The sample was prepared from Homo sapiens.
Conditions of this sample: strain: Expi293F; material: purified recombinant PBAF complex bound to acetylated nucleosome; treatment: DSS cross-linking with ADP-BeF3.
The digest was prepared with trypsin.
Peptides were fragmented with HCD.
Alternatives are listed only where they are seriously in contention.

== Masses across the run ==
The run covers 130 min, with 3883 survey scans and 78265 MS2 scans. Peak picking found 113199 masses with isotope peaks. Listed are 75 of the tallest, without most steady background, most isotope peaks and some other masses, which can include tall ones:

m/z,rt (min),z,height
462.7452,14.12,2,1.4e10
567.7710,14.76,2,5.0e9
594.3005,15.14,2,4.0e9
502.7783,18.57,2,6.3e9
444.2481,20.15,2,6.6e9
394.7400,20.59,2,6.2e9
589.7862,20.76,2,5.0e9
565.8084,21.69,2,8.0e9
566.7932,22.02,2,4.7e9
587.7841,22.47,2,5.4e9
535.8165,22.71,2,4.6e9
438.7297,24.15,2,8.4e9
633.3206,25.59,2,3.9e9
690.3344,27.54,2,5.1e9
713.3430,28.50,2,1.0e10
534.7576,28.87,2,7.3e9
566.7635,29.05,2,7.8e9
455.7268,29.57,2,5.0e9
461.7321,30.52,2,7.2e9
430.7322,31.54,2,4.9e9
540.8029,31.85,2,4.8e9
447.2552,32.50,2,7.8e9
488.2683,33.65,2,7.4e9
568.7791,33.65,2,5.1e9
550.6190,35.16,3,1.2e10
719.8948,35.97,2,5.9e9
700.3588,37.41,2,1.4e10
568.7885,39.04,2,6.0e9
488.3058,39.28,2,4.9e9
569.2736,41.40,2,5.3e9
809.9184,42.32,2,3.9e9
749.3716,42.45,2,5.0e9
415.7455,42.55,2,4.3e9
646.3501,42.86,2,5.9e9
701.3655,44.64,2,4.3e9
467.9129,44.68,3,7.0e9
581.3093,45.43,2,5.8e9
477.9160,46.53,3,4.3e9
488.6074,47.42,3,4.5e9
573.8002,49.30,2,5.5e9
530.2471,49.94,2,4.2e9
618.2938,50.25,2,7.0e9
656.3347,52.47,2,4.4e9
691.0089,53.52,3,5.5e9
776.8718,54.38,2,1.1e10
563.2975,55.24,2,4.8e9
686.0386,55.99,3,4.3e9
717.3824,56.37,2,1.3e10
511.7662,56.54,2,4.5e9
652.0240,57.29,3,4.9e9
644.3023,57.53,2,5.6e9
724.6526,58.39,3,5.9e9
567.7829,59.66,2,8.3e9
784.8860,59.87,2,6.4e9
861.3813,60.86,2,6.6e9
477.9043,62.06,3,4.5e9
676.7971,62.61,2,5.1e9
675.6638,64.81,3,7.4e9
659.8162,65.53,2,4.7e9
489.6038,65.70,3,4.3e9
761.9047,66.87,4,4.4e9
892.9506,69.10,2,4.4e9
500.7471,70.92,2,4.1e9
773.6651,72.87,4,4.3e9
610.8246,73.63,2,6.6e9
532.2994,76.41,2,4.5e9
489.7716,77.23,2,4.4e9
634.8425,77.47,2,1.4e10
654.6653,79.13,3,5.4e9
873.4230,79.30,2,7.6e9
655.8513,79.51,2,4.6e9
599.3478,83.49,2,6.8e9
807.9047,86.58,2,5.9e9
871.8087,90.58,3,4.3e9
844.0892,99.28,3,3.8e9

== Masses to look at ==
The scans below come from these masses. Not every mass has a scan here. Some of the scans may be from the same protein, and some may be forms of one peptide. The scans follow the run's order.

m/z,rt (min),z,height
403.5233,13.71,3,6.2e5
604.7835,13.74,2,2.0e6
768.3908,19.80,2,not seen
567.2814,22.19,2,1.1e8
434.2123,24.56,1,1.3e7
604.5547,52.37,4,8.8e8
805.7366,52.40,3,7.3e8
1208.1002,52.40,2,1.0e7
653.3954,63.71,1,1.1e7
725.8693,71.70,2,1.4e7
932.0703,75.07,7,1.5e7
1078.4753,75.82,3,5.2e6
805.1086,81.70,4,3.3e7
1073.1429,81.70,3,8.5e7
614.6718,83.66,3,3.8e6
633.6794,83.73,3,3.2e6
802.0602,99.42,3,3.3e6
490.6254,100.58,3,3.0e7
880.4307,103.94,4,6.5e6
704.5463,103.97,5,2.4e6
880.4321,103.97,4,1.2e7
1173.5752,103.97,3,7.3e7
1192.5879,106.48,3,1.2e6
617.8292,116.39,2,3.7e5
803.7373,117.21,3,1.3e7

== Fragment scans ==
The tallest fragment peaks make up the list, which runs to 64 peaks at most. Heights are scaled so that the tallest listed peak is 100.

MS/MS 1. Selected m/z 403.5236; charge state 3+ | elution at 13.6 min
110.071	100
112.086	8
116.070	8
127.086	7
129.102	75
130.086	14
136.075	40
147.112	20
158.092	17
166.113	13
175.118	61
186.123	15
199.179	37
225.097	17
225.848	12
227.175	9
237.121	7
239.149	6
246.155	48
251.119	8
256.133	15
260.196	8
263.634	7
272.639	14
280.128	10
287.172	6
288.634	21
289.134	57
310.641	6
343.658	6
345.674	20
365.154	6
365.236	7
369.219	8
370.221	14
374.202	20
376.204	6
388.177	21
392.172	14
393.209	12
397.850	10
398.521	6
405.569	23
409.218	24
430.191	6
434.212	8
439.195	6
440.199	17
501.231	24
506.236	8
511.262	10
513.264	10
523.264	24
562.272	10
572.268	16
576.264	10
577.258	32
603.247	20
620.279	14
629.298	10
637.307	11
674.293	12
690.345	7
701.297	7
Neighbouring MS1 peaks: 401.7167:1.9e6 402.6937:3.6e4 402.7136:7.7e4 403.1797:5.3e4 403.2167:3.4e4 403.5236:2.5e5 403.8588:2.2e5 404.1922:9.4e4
Identified fragments: 112.09 immonium R-NH3 | 136.08 immonium Y | 158.09 y1-NH3 | 175.12 y1 | 186.12 b2 | 246.16 y2 | 251.12 b5^2+ | 287.17 a3 | 310.64 y5-NH3^2+ | 343.66 b7^2+ | 397.85 prec-NH3^3+ | 409.22 y3 | 430.19 b4 | 439.20 y8-NH3^2+ | 501.23 b5 | 506.24 y4-NH3 | 523.26 y4 | 572.27 b6 | 620.28 y5-NH3 | 637.31 y5
Best candidate: GKEDAANNYAR
Posterior probability: 99%
Protein: Tubulin alpha-1B chain (TUBA1B, P68363) (or a close relative)

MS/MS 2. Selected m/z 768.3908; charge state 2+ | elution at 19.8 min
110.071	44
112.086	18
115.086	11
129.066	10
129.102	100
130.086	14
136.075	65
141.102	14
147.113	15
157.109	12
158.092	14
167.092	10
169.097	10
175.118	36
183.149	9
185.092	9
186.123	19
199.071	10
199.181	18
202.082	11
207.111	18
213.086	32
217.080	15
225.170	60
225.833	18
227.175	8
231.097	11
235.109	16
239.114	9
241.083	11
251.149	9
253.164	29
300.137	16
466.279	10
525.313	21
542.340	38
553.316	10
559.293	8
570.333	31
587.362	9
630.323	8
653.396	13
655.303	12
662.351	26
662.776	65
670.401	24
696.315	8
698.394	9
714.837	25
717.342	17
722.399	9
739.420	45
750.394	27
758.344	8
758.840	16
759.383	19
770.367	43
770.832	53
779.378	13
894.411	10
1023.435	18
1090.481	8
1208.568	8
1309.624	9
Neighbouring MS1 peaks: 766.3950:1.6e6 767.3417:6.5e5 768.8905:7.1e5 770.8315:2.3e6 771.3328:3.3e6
Identified fragments: 112.09 immonium R-NH3 | 136.08 immonium Y | 157.11 y1-H2O | 158.09 y1-NH3 | 175.12 y1 | 199.18 a2 | 227.18 b2 | 655.30 y12^2+ | 759.38 prec-H2O^2+ | 779.38 y7 | 894.41 y8 | 1023.44 y9 | 1208.57 y11 | 1309.62 y12
Best candidate: LITGKEDAANNYAR
Posterior probability: 85%
Protein: Tubulin alpha-1B chain (TUBA1B, P68363) (or a close relative)

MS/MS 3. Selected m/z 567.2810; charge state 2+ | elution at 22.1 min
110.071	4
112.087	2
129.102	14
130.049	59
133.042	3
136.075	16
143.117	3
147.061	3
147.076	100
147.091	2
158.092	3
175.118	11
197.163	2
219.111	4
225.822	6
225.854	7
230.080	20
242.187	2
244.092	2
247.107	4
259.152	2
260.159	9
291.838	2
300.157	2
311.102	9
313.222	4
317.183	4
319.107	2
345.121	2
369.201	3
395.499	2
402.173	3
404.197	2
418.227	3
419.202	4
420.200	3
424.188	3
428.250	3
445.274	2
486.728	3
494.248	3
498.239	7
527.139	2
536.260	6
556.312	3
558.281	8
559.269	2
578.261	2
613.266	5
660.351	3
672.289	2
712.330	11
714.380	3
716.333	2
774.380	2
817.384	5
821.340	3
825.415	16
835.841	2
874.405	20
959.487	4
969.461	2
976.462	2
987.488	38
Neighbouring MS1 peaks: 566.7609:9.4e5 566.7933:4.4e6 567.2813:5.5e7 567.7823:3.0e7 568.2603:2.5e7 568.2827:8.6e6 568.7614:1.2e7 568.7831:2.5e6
Identified fragments: 130.05 y1-NH3 | 133.04 immonium C(cam) | 147.08 y1 | 242.19 b2 | 244.09 int DQ | 260.16 y2 | 300.16 y3-NH3 | 313.22 b3 | 317.18 y3 | 319.11 int C(+57.02)TG | 418.23 y4 | 428.25 b4 | 494.25 b9^2+ | 556.31 b5 | 558.28 prec-H2O^2+ | 578.26 y5 | 716.33 b6 | 817.38 b7 | 821.34 y7 | 874.41 b8 | 959.49 a9 | 987.49 b9
Best candidate: KLADQC(+57.02)TGLQ
Posterior probability: 99%
Protein: Tubulin alpha-1B chain (TUBA1B, P68363) (or a close relative)

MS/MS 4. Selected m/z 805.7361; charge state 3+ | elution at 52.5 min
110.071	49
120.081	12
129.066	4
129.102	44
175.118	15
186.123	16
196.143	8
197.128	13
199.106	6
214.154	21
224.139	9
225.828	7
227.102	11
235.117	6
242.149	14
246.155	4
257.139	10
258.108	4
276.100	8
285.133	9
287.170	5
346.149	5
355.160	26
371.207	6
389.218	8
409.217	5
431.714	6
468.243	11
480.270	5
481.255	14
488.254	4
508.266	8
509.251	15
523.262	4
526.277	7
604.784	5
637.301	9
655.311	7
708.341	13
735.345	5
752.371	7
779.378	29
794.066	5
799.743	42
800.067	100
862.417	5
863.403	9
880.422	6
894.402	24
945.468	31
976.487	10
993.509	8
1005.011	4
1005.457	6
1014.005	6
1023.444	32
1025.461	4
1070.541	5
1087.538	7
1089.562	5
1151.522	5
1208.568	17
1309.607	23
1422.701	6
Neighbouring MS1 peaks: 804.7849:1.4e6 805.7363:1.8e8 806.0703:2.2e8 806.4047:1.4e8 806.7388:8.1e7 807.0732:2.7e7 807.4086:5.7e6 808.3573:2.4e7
Compared with scan 2, the neutral mass is about 879.42 Da heavier. Recurring here: scan 2's y1, y7, y8, y9, y11, y12 and y12^2+.
Identified fragments: 110.07 immonium H | 120.08 immonium F | 175.12 y1 | 186.12 int GK | 199.11 int PE-CO | 214.15 a2 | 224.14 b2-H2O | 227.10 int PE | 235.12 int HP | 242.15 b2 | 246.16 y2 | 257.14 int FH-CO | 258.11 int EQ | 285.13 int FH | 287.17 int TGK | 355.16 int PEQ | 371.21 b3-H2O | 389.22 b3 | 409.22 y3 | 431.71 b7-H2O^2+ | 468.24 int PEQL | 488.25 b8-H2O^2+ | 508.27 b4-H2O | 509.25 b4-NH3 | 523.26 y4 | 526.28 b4 | 604.78 y11^2+ | 637.30 y5 | 655.31 y12^2+ | 708.34 y6 | 735.35 b6-NH3 | 752.37 b6 | 779.38 y7 | 799.74 prec-H2O^3+ | 800.07 prec-NH3^3+ | 862.42 b7-H2O | 863.40 b7-NH3 | 880.42 b7 | 894.40 y8 | 945.47 y17^2+ | 976.49 b8-NH3 | 993.51 b8 | 1014.01 y18^2+ | 1023.44 y9 | 1087.54 y19^2+ | 1089.56 b9-NH3 | 1208.57 y11 | 1309.61 y12 | 1422.70 y13
Best candidate: QLFHPEQLITGKEDAANNYAR
Posterior probability: 99%
Protein: Tubulin alpha-1B chain (TUBA1B, P68363) (or a close relative)

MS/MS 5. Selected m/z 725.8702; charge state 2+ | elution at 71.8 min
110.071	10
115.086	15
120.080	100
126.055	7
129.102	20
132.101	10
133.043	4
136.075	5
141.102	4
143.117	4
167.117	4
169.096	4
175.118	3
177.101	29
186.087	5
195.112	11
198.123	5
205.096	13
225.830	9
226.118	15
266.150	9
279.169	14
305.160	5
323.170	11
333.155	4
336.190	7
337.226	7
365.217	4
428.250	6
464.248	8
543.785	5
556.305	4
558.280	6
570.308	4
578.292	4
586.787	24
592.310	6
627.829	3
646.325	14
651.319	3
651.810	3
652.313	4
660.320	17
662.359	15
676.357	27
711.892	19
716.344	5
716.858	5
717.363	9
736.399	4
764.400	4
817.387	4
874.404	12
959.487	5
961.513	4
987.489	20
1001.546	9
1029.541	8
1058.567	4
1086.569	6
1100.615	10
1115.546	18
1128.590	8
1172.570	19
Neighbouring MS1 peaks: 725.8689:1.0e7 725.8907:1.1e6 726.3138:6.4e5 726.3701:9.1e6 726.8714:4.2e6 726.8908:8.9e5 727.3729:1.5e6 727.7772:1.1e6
Relative to scan 3, this peptide measures about 317.18 Da heavier. Recurring here: that scan's b4, b5, b7, b8 and b9. Moved by the same mass: scan 3's y1 to 464.25 (y4 here).
Identified fragments: 120.08 immonium F | 132.10 y1 | 133.04 immonium C(cam) | 177.10 int GF-CO | 186.09 int QG | 205.10 int GF | 279.17 y2 | 333.16 int QGF | 336.19 y3 | 428.25 b4 | 464.25 y4 | 556.31 b5 | 558.28 b10^2+ | 586.79 b11^2+ | 651.32 b12-H2O^2+ | 651.81 b12-NH3^2+ | 652.31 b12-NH3^2+ isotope | 660.32 b12^2+ | 716.86 prec-H2O^2+ | 717.36 prec-H2O^2+ isotope | 817.39 b7 | 874.40 b8 | 987.49 b9 | 1115.55 b10 | 1172.57 b11
Best candidate: KLADQC(+57.02)TGLQGFL
Posterior probability: 99%
Protein: Tubulin alpha-1B chain (TUBA1B, P68363) (or a close relative)

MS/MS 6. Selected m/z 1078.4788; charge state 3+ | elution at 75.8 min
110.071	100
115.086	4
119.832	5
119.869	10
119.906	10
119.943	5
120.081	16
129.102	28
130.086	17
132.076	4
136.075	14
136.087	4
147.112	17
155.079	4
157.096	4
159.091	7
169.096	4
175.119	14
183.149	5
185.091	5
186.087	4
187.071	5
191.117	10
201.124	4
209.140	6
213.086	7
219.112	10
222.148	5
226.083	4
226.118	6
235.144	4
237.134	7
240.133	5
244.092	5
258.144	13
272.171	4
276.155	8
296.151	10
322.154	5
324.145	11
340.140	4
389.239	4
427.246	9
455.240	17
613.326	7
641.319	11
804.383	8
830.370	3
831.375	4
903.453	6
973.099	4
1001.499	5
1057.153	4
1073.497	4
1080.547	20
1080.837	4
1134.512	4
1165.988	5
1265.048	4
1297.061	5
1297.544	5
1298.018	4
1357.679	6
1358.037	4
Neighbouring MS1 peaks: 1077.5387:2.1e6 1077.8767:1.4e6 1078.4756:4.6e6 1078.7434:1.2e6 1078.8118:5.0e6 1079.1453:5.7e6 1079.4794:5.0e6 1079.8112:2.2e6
Identified fragments: 110.07 immonium H | 120.08 immonium F | 129.10 y1-H2O | 130.09 y1-NH3 | 136.08 immonium Y | 147.11 y1 | 157.10 int VG | 159.09 immonium W | 187.07 int GE | 191.12 a2 | 209.14 int VH-CO | 219.11 b2 | 226.08 int GEG-H2O | 237.13 int VH | 244.09 int GEG | 258.14 y2-H2O | 276.16 y2 | 296.15 int HW-CO | 324.15 int HW | 389.24 y3 | 427.25 a4 | 455.24 b4 | 613.33 a5 | 641.32 b5 | 804.38 b6 | 903.45 b7 | 1165.99 y21^2+ | 1265.05 y23-CH4SO^2+ | 1297.06 y23^2+
Best candidate: AFVHWYVGEGMEEGEFSEAREDM(+15.99)AALEK
Posterior probability: 45%
Other contenders: AFVHWYVGEGM(+15.99)EEGEFSEAREDMAALEK, 40%
These differ only in where the modification sits.
Protein: Tubulin alpha-1B chain (TUBA1B, P68363) (or a close relative)

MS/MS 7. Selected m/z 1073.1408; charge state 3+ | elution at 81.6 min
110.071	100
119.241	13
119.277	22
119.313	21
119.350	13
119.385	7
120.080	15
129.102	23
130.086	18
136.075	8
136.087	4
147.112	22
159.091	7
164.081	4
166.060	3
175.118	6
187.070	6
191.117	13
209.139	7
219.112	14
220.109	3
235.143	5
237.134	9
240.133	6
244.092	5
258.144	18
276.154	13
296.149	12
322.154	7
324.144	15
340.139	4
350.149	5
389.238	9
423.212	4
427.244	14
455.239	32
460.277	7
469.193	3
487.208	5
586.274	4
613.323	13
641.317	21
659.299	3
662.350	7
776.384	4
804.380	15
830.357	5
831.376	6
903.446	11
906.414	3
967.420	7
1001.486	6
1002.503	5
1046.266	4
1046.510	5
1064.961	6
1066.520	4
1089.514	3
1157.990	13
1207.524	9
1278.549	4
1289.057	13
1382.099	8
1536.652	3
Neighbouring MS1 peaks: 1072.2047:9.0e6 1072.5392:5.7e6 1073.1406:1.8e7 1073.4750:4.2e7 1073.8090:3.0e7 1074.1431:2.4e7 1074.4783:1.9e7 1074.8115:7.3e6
Identified fragments: 110.07 immonium H | 120.08 immonium F | 129.10 y1-H2O | 130.09 y1-NH3 | 136.08 immonium Y | 147.11 y1 | 159.09 immonium W | 187.07 int GE | 191.12 a2 | 209.14 int VH-CO | 219.11 b2 | 237.13 int VH | 244.09 int GEG | 258.14 y2-H2O | 276.15 y2 | 296.15 int HW-CO | 322.15 int WY-CO | 324.14 int HW | 350.15 int WY | 389.24 y3 | 423.21 int VHW | 427.24 a4 | 455.24 b4 | 460.28 y4 | 487.21 int HWY | 586.27 int VHWY | 613.32 a5 | 641.32 b5 | 662.35 y6 | 776.38 a6 | 804.38 b6 | 903.45 b7 | 906.41 y8 | 967.42 y25^3+ | 1064.96 y19^2+ | 1089.51 b9 | 1157.99 y21^2+ | 1207.52 y22^2+ | 1278.55 b22^2+ | 1289.06 y23^2+ | 1382.10 y24^2+
Best candidate: AFVHWYVGEGMEEGEFSEAREDMAALEK
Posterior probability: 90%
Protein: Tubulin alpha-1B chain (TUBA1B, P68363) (or a close relative)

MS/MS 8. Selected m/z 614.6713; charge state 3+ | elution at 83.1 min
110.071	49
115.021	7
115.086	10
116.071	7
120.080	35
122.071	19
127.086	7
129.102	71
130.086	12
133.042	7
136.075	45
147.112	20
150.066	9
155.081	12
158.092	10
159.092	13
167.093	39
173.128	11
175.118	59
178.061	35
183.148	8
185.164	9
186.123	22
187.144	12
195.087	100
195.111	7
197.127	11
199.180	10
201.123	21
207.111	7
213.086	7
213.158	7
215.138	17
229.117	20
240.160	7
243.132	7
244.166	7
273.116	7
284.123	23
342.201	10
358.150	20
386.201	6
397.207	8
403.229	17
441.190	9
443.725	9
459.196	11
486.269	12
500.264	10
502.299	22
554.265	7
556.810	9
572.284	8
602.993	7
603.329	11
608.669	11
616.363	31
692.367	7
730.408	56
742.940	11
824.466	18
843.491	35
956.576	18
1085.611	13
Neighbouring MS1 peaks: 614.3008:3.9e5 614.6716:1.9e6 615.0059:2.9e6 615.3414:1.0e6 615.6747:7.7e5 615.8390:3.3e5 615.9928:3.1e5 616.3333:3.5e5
Identified fragments: 110.07 immonium H | 136.08 immonium Y | 158.09 y1-NH3 | 167.09 a2 | 175.12 y1 | 185.16 int LV-CO | 186.12 int GK | 187.14 int TI-CO | 195.09 b2 | 197.13 int TI-H2O | 201.12 int ID-CO | 213.16 int LV | 215.14 int TI | 229.12 int ID | 243.13 int EI | 273.12 y2-NH3 | 342.20 int IID | 358.15 b3 | 386.20 y3-NH3 | 403.23 y3 | 441.19 b4-H2O | 443.73 b8^2+ | 459.20 b4 | 500.26 b9^2+ | 502.30 y4 | 554.27 b5-H2O | 556.81 b10^2+ | 572.28 b5 | 608.67 prec-H2O^3+ | 730.41 y6 | 742.94 y13^2+ | 824.47 y14^2+ | 843.49 y7 | 956.58 y8 | 1085.61 y9
Best candidate: GHYTIGKEIIDLVLDR
Posterior probability: 99%
Protein: Tubulin alpha-1B chain (TUBA1B, P68363) (or a close relative)

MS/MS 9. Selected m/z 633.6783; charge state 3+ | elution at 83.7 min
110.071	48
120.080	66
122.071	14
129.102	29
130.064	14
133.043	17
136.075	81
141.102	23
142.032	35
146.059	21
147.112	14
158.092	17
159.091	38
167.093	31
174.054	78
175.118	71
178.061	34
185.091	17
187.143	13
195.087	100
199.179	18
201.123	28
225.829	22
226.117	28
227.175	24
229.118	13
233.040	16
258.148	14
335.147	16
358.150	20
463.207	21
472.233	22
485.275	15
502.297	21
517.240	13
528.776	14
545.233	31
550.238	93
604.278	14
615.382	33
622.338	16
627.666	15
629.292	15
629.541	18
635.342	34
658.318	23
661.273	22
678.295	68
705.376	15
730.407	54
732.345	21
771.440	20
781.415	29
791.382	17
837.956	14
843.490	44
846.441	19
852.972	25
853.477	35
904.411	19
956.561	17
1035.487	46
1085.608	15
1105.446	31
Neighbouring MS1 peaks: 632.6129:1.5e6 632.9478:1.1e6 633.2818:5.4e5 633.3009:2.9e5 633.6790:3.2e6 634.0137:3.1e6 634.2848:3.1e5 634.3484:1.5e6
Against scan 8, the neutral mass is about 57.02 Da heavier. The peaks in common include that scan's b2, b3, y1, y4, y6, y7 and y9. Moved by the same mass, divided by the ion's charge: that scan's b8^2+ to 472.23, b9^2+ to 528.78, y13^2+ to 771.44, y14^2+ to 852.97.
Identified fragments: 110.07 immonium H | 136.08 immonium Y | 158.09 y1-NH3 | 167.09 a2 | 175.12 y1 | 195.09 b2 | 358.15 b3 | 472.23 b8^2+ | 485.28 y4-NH3 | 502.30 y4 | 528.78 b9^2+ | 615.38 y5 | 730.41 y6 | 771.44 y13^2+ | 843.49 y7 | 852.97 y14^2+ | 853.48 y14^2+ isotope | 1085.61 y9
Best candidate: GHYTIGK(+57.02)EIIDLVLDR
Posterior probability: 65%
Other contenders: GHYTIGKE(+57.02)IIDLVLDR, 5%
These differ only in where the modification sits.
Protein: Tubulin alpha-1B chain (TUBA1B, P68363) (or a close relative), if the peptide is right

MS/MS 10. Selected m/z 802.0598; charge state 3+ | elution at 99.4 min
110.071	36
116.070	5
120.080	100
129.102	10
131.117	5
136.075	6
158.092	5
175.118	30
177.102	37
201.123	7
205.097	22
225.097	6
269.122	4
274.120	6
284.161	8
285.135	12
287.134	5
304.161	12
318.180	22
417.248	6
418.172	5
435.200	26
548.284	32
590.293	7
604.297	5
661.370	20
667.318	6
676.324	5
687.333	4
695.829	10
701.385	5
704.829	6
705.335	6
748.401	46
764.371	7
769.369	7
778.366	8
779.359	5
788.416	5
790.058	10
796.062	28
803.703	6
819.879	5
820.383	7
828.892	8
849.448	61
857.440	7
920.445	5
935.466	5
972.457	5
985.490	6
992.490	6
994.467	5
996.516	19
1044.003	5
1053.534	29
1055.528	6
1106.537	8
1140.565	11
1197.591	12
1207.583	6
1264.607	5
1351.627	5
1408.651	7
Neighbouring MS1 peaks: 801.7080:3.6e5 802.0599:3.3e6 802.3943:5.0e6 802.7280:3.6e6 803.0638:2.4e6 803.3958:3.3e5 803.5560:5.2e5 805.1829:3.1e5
Identified fragments: 110.07 immonium H | 120.08 immonium F | 158.09 y1-NH3 | 175.12 y1 | 177.10 a2 | 201.12 int SL | 205.10 b2 | 225.10 int HS | 285.14 int FH | 287.13 y2-NH3 | 304.16 y2 | 318.18 b3 | 417.25 b4 | 418.17 y3-NH3 | 435.20 y3 | 548.28 y4 | 590.29 y11-H2O^2+ | 604.30 b12^2+ | 661.37 y5 | 667.32 b14-H2O^2+ | 676.32 b14^2+ | 695.83 b15-H2O^2+ | 704.83 b15^2+ | 705.34 b15^2+ isotope | 748.40 y6 | 769.37 b16-H2O^2+ | 778.37 b16^2+ | 788.42 b7 | 796.06 prec-H2O^3+ | 819.88 b17-H2O^2+ | 820.38 b17-H2O^2+ isotope | 828.89 b17^2+ | 849.45 y7 | 935.47 b8 | 985.49 b20^2+ | 992.49 b9 | 994.47 y19^2+ | 996.52 y8 | 1044.00 y20^2+ | 1053.53 y9 | 1106.54 b11 | 1140.57 y10 | 1197.59 y11 | 1207.58 b12 | 1264.61 b13 | 1351.63 b14 | 1408.65 b15
Best candidate: GFLVFHSFGGGTGSGFTSLLMER
Posterior probability: 99%
Protein: Tubulin alpha-1B chain (TUBA1B, P68363) (or a close relative)

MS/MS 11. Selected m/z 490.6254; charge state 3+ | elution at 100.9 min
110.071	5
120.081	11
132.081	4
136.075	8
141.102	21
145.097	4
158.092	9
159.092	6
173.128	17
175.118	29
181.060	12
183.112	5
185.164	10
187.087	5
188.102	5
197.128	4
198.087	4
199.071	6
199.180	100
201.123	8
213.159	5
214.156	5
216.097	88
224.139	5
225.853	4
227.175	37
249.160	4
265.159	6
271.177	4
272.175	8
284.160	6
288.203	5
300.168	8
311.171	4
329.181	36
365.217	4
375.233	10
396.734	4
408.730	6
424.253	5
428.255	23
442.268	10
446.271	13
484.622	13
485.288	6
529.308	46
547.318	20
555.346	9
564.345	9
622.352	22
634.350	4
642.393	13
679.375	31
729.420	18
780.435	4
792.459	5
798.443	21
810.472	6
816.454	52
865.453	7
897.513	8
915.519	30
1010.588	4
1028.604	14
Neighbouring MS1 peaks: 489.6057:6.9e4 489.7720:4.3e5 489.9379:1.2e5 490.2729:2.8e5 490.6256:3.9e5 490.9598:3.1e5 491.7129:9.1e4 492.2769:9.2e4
Identified fragments: 158.09 y1-NH3 | 173.13 int IS-CO | 175.12 y1 | 183.11 int IS-H2O | 185.16 int IV-CO | 188.10 int SQ-CO | 197.13 int IT(-18.01) | 198.09 int SQ-H2O | 199.18 a2 | 201.12 int IS | 213.16 int IV | 216.10 int SQ | 227.18 b2 | 265.16 y5^2+ | 271.18 y2-NH3 | 284.16 int SIT(-18.01) | 288.20 y2 | 311.17 int ISQ-H2O | 329.18 int ISQ | 365.22 y7^2+ | 375.23 y3 | 408.73 y8^2+ | 424.25 b4-H2O | 428.26 y4-H2O | 442.27 b4 | 446.27 y4 | 484.62 prec-H2O^3+ | 529.31 y5 | 555.35 b5 | 622.35 y12^2+ | 642.39 y6 | 729.42 y7 | 798.44 y8-H2O | 810.47 b8-H2O | 816.45 y8 | 897.51 y9-H2O | 915.52 y9 | 1010.59 y10-H2O | 1028.60 y10
Best candidate: LISQIVSSIT(-18.01)ASLR
Posterior probability: 85%
Protein: Tubulin alpha-1B chain (TUBA1B, P68363) (or a close relative)

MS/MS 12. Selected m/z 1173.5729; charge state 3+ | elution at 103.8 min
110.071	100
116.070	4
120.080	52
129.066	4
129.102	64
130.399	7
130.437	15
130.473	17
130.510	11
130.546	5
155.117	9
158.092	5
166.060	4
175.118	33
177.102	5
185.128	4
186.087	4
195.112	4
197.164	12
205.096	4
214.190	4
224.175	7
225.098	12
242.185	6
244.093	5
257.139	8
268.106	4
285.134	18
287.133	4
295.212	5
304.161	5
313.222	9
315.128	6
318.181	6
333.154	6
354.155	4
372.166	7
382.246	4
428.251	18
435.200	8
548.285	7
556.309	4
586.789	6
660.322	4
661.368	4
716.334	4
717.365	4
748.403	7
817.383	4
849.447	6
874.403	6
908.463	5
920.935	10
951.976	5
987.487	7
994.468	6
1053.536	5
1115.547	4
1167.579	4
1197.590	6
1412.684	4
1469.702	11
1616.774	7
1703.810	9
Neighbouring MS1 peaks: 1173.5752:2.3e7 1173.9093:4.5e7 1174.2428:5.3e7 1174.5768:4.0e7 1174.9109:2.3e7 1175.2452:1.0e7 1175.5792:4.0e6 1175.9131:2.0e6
Relative to scan 10, this peptide measures about 1114.54 Da heavier. Recurring here: that scan's y3, y4, y5, y6, y7, y9, y11 and y19^2+.
Identified fragments: 110.07 immonium H | 120.08 immonium F | 158.09 y1-NH3 | 175.12 y1 | 177.10 int GF-CO | 185.13 int LA | 186.09 int QG | 205.10 int GF | 214.19 a2 | 224.18 b2-H2O | 225.10 int HS | 242.19 b2 | 244.09 int DQ | 257.14 int FH-CO | 285.13 int FH | 287.13 y2-NH3 | 295.21 b3-H2O | 304.16 y2 | 313.22 b3 | 315.13 int ADQ | 318.18 int GFL | 333.15 int QGF | 354.16 int FHS-H2O | 372.17 int FHS | 428.25 b4 | 435.20 y3 | 548.29 y4 | 556.31 b5 | 586.79 b11^2+ | 660.32 b12^2+ | 661.37 y5 | 716.33 b6 | 748.40 y6 | 817.38 b7 | 849.45 y7 | 874.40 b8 | 908.46 b16^2+ | 920.94 y18^2+ | 951.98 b17^2+ | 987.49 b9 | 994.47 y19^2+ | 1053.54 y9 | 1115.55 b10 | 1167.58 prec-H2O^3+ | 1197.59 y11 | 1412.68 y14 | 1469.70 y15 | 1616.77 y16 | 1703.81 y17
Best candidate: KLADQC(+57.02)TGLQGFLVFHSFGGGTGSGFTSLLMER
Posterior probability: 99%
Protein: Tubulin alpha-1B chain (TUBA1B, P68363) (or a close relative)

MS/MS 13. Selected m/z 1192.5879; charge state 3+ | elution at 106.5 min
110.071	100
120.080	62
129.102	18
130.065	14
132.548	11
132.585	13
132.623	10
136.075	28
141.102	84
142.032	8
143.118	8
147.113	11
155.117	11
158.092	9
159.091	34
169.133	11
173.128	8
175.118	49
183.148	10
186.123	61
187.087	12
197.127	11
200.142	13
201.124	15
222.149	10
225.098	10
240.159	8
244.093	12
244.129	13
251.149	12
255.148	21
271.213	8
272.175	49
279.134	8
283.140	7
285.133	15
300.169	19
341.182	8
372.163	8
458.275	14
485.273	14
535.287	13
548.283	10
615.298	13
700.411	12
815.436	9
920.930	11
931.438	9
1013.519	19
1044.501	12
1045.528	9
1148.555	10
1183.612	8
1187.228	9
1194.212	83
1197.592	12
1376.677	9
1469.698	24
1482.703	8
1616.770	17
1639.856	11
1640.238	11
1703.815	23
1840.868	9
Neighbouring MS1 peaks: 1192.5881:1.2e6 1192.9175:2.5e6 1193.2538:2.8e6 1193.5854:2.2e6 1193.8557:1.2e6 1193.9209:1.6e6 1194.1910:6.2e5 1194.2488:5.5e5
Identified fragments: 110.07 immonium H | 120.08 immonium F | 141.10 b2-H2O^2+ | 158.09 y1-NH3 | 173.13 int SL-CO | 175.12 y1 | 186.12 b1 | 201.12 int SL | 225.10 int HS | 244.09 int DQ | 271.21 a2 | 285.13 int FH | 372.16 int FHS | 485.27 b4 | 548.28 y4 | 615.30 b11^2+ | 920.93 y18^2+ | 931.44 b8 | 1044.50 b9 | 1045.53 b18-NH3^2+ | 1197.59 y11 | 1376.68 b12 | 1469.70 y15 | 1616.77 y16 | 1703.82 y17 | 1840.87 y18
Best candidate: (+57.02)-KLADQC(+57.02)TGLQGFLVFHSFGGGTGSGFTSLLMER
Posterior probability: 25%
Other contenders: K(+57.02)LADQC(+57.02)TGLQGFLVFHSFGGGTGSGFTSLLMER, 15%
These differ only in where the modification sits.
Protein: Tubulin alpha-1B chain (TUBA1B, P68363) (or a close relative), if the peptide is right

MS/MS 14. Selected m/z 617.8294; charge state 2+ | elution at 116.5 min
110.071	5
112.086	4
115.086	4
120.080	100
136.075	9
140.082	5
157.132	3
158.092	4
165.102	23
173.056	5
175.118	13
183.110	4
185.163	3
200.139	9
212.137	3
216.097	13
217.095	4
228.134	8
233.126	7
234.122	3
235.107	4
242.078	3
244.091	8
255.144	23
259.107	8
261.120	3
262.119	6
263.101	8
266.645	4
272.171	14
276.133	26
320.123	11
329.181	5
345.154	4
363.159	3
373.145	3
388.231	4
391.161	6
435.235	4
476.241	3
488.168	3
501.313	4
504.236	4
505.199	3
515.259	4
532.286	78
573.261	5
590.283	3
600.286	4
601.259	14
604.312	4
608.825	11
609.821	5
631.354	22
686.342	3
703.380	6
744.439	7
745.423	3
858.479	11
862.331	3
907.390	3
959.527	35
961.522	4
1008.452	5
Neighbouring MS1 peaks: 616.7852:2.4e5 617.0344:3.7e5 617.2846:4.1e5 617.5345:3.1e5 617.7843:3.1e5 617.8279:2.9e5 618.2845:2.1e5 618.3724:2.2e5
Identified fragments: 112.09 immonium R-NH3 | 120.08 immonium F | 136.08 immonium Y | 158.09 y1-NH3 | 175.12 y1 | 200.14 int NL-CO | 216.10 int TN | 228.13 int NL | 255.14 y2-NH3 | 259.11 b2-NH3 | 272.17 y2 | 276.13 b2 | 329.18 int TNL | 435.24 y3 | 515.26 y4-NH3 | 532.29 y4 | 604.31 b5 | 608.83 prec-H2O^2+ | 631.35 y5 | 686.34 b6-NH3 | 703.38 b6 | 744.44 y6 | 858.48 y7 | 959.53 y8
Best candidate: FQTNLVPYPR
Posterior probability: 99%
Protein: Tubulin alpha-1B chain (TUBA1B, P68363) (or a close relative)

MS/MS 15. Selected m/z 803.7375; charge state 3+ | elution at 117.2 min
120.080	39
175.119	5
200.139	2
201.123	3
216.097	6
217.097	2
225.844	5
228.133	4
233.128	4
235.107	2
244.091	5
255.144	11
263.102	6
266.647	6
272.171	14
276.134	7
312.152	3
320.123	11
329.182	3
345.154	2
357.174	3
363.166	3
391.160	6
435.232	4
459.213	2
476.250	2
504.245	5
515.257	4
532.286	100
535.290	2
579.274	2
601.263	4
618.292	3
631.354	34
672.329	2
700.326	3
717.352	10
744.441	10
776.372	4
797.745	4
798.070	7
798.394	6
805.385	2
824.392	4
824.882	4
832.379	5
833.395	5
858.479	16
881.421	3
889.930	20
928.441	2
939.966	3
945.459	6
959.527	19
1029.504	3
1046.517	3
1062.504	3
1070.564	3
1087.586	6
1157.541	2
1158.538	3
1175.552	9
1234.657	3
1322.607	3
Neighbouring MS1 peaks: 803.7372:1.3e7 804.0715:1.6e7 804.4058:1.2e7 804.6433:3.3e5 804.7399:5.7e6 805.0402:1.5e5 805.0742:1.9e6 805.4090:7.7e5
Relative to scan 14, this peptide measures about 1174.55 Da heavier. The peaks in common include scan 14's y1, y2, y3, y4, y5, y6, y7 and y8.
Identified fragments: 120.08 immonium F | 175.12 y1 | 200.14 int LN-CO | 216.10 int TN | 228.13 int LN | 235.11 a2 | 244.09 int DGA | 255.14 y2-NH3 | 263.10 b2 | 266.65 y4^2+ | 272.17 y2 | 276.13 int FQ | 320.12 b3 | 329.18 int TNL | 357.17 int DGAL | 363.17 a4 | 391.16 b4 | 435.23 y3 | 476.25 a5 | 504.25 b5 | 515.26 y4-NH3 | 532.29 y4 | 535.29 y9-H2O^2+ | 601.26 b6-NH3 | 618.29 b6 | 631.35 y5 | 700.33 b7-NH3 | 717.35 b7 | 744.44 y6 | 798.07 prec-NH3^3+ | 832.38 b8 | 858.48 y7 | 928.44 b9-NH3 | 945.46 b9 | 959.53 y8 | 1046.52 b10 | 1070.56 y9-NH3 | 1087.59 y9 | 1157.54 b11-H2O | 1158.54 b11-NH3 | 1175.55 b11 | 1234.66 y10
Best candidate: FDGALNVDLTEFQTNLVPYPR
Posterior probability: 99%
Protein: Tubulin alpha-1B chain (TUBA1B, P68363) (or a close relative)

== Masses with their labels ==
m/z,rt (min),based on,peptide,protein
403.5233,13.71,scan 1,GKEDAANNYAR,TUBA1B (or a close relative)
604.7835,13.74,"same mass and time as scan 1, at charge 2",GKEDAANNYAR,TUBA1B (or a close relative)
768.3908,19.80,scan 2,LITGKEDAANNYAR,TUBA1B (or a close relative)
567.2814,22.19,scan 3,KLADQC(+57.02)TGLQ,TUBA1B (or a close relative)
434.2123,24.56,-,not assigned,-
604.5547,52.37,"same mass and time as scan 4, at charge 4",QLFHPEQLITGKEDAANNYAR,TUBA1B (or a close relative)
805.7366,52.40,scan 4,QLFHPEQLITGKEDAANNYAR,TUBA1B (or a close relative)
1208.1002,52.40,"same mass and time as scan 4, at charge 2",QLFHPEQLITGKEDAANNYAR,TUBA1B (or a close relative)
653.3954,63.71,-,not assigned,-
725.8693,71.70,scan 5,KLADQC(+57.02)TGLQGFL,TUBA1B (or a close relative)
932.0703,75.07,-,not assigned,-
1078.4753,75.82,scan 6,AFVHWYVGEGMEEGEFSEAREDM(+15.99)AALEK (site uncertain),TUBA1B (or a close relative)
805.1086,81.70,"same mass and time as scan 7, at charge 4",AFVHWYVGEGMEEGEFSEAREDMAALEK,TUBA1B (or a close relative)
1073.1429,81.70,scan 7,AFVHWYVGEGMEEGEFSEAREDMAALEK,TUBA1B (or a close relative)
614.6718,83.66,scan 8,GHYTIGKEIIDLVLDR,TUBA1B (or a close relative)
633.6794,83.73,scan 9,GHYTIGK(+57.02)EIIDLVLDR (uncertain),"TUBA1B (or a close relative), if the peptide is right"
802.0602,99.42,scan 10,GFLVFHSFGGGTGSGFTSLLMER,TUBA1B (or a close relative)
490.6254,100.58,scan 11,LISQIVSSIT(-18.01)ASLR,TUBA1B (or a close relative)
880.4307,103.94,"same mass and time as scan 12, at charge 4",KLADQC(+57.02)TGLQGFLVFHSFGGGTGSGFTSLLMER,TUBA1B (or a close relative)
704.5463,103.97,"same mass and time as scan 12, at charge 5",KLADQC(+57.02)TGLQGFLVFHSFGGGTGSGFTSLLMER,TUBA1B (or a close relative)
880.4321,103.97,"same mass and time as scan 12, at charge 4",KLADQC(+57.02)TGLQGFLVFHSFGGGTGSGFTSLLMER,TUBA1B (or a close relative)
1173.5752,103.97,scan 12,KLADQC(+57.02)TGLQGFLVFHSFGGGTGSGFTSLLMER,TUBA1B (or a close relative)
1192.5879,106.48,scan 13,(+57.02)-KLADQC(+57.02)TGLQGFLVFHSFGGGTGSGFTSLLMER (only a guess),"TUBA1B (or a close relative), if the peptide is right"
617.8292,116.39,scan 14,FQTNLVPYPR,TUBA1B (or a close relative)
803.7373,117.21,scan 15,FDGALNVDLTEFQTNLVPYPR,TUBA1B (or a close relative)

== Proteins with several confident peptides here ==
- Scans 1, 2, 3, 4, 5, 6, 7, 8, 10, 11, 12, 14 and 15: 12 peptides of Tubulin alpha-1B chain (TUBA1B, P68363). These scans cover residues 85-121, 124-156, 230-264 and 403-430 of its 451 residues. Each could also come from a close relative. Scans 9 and 13 may belong here too.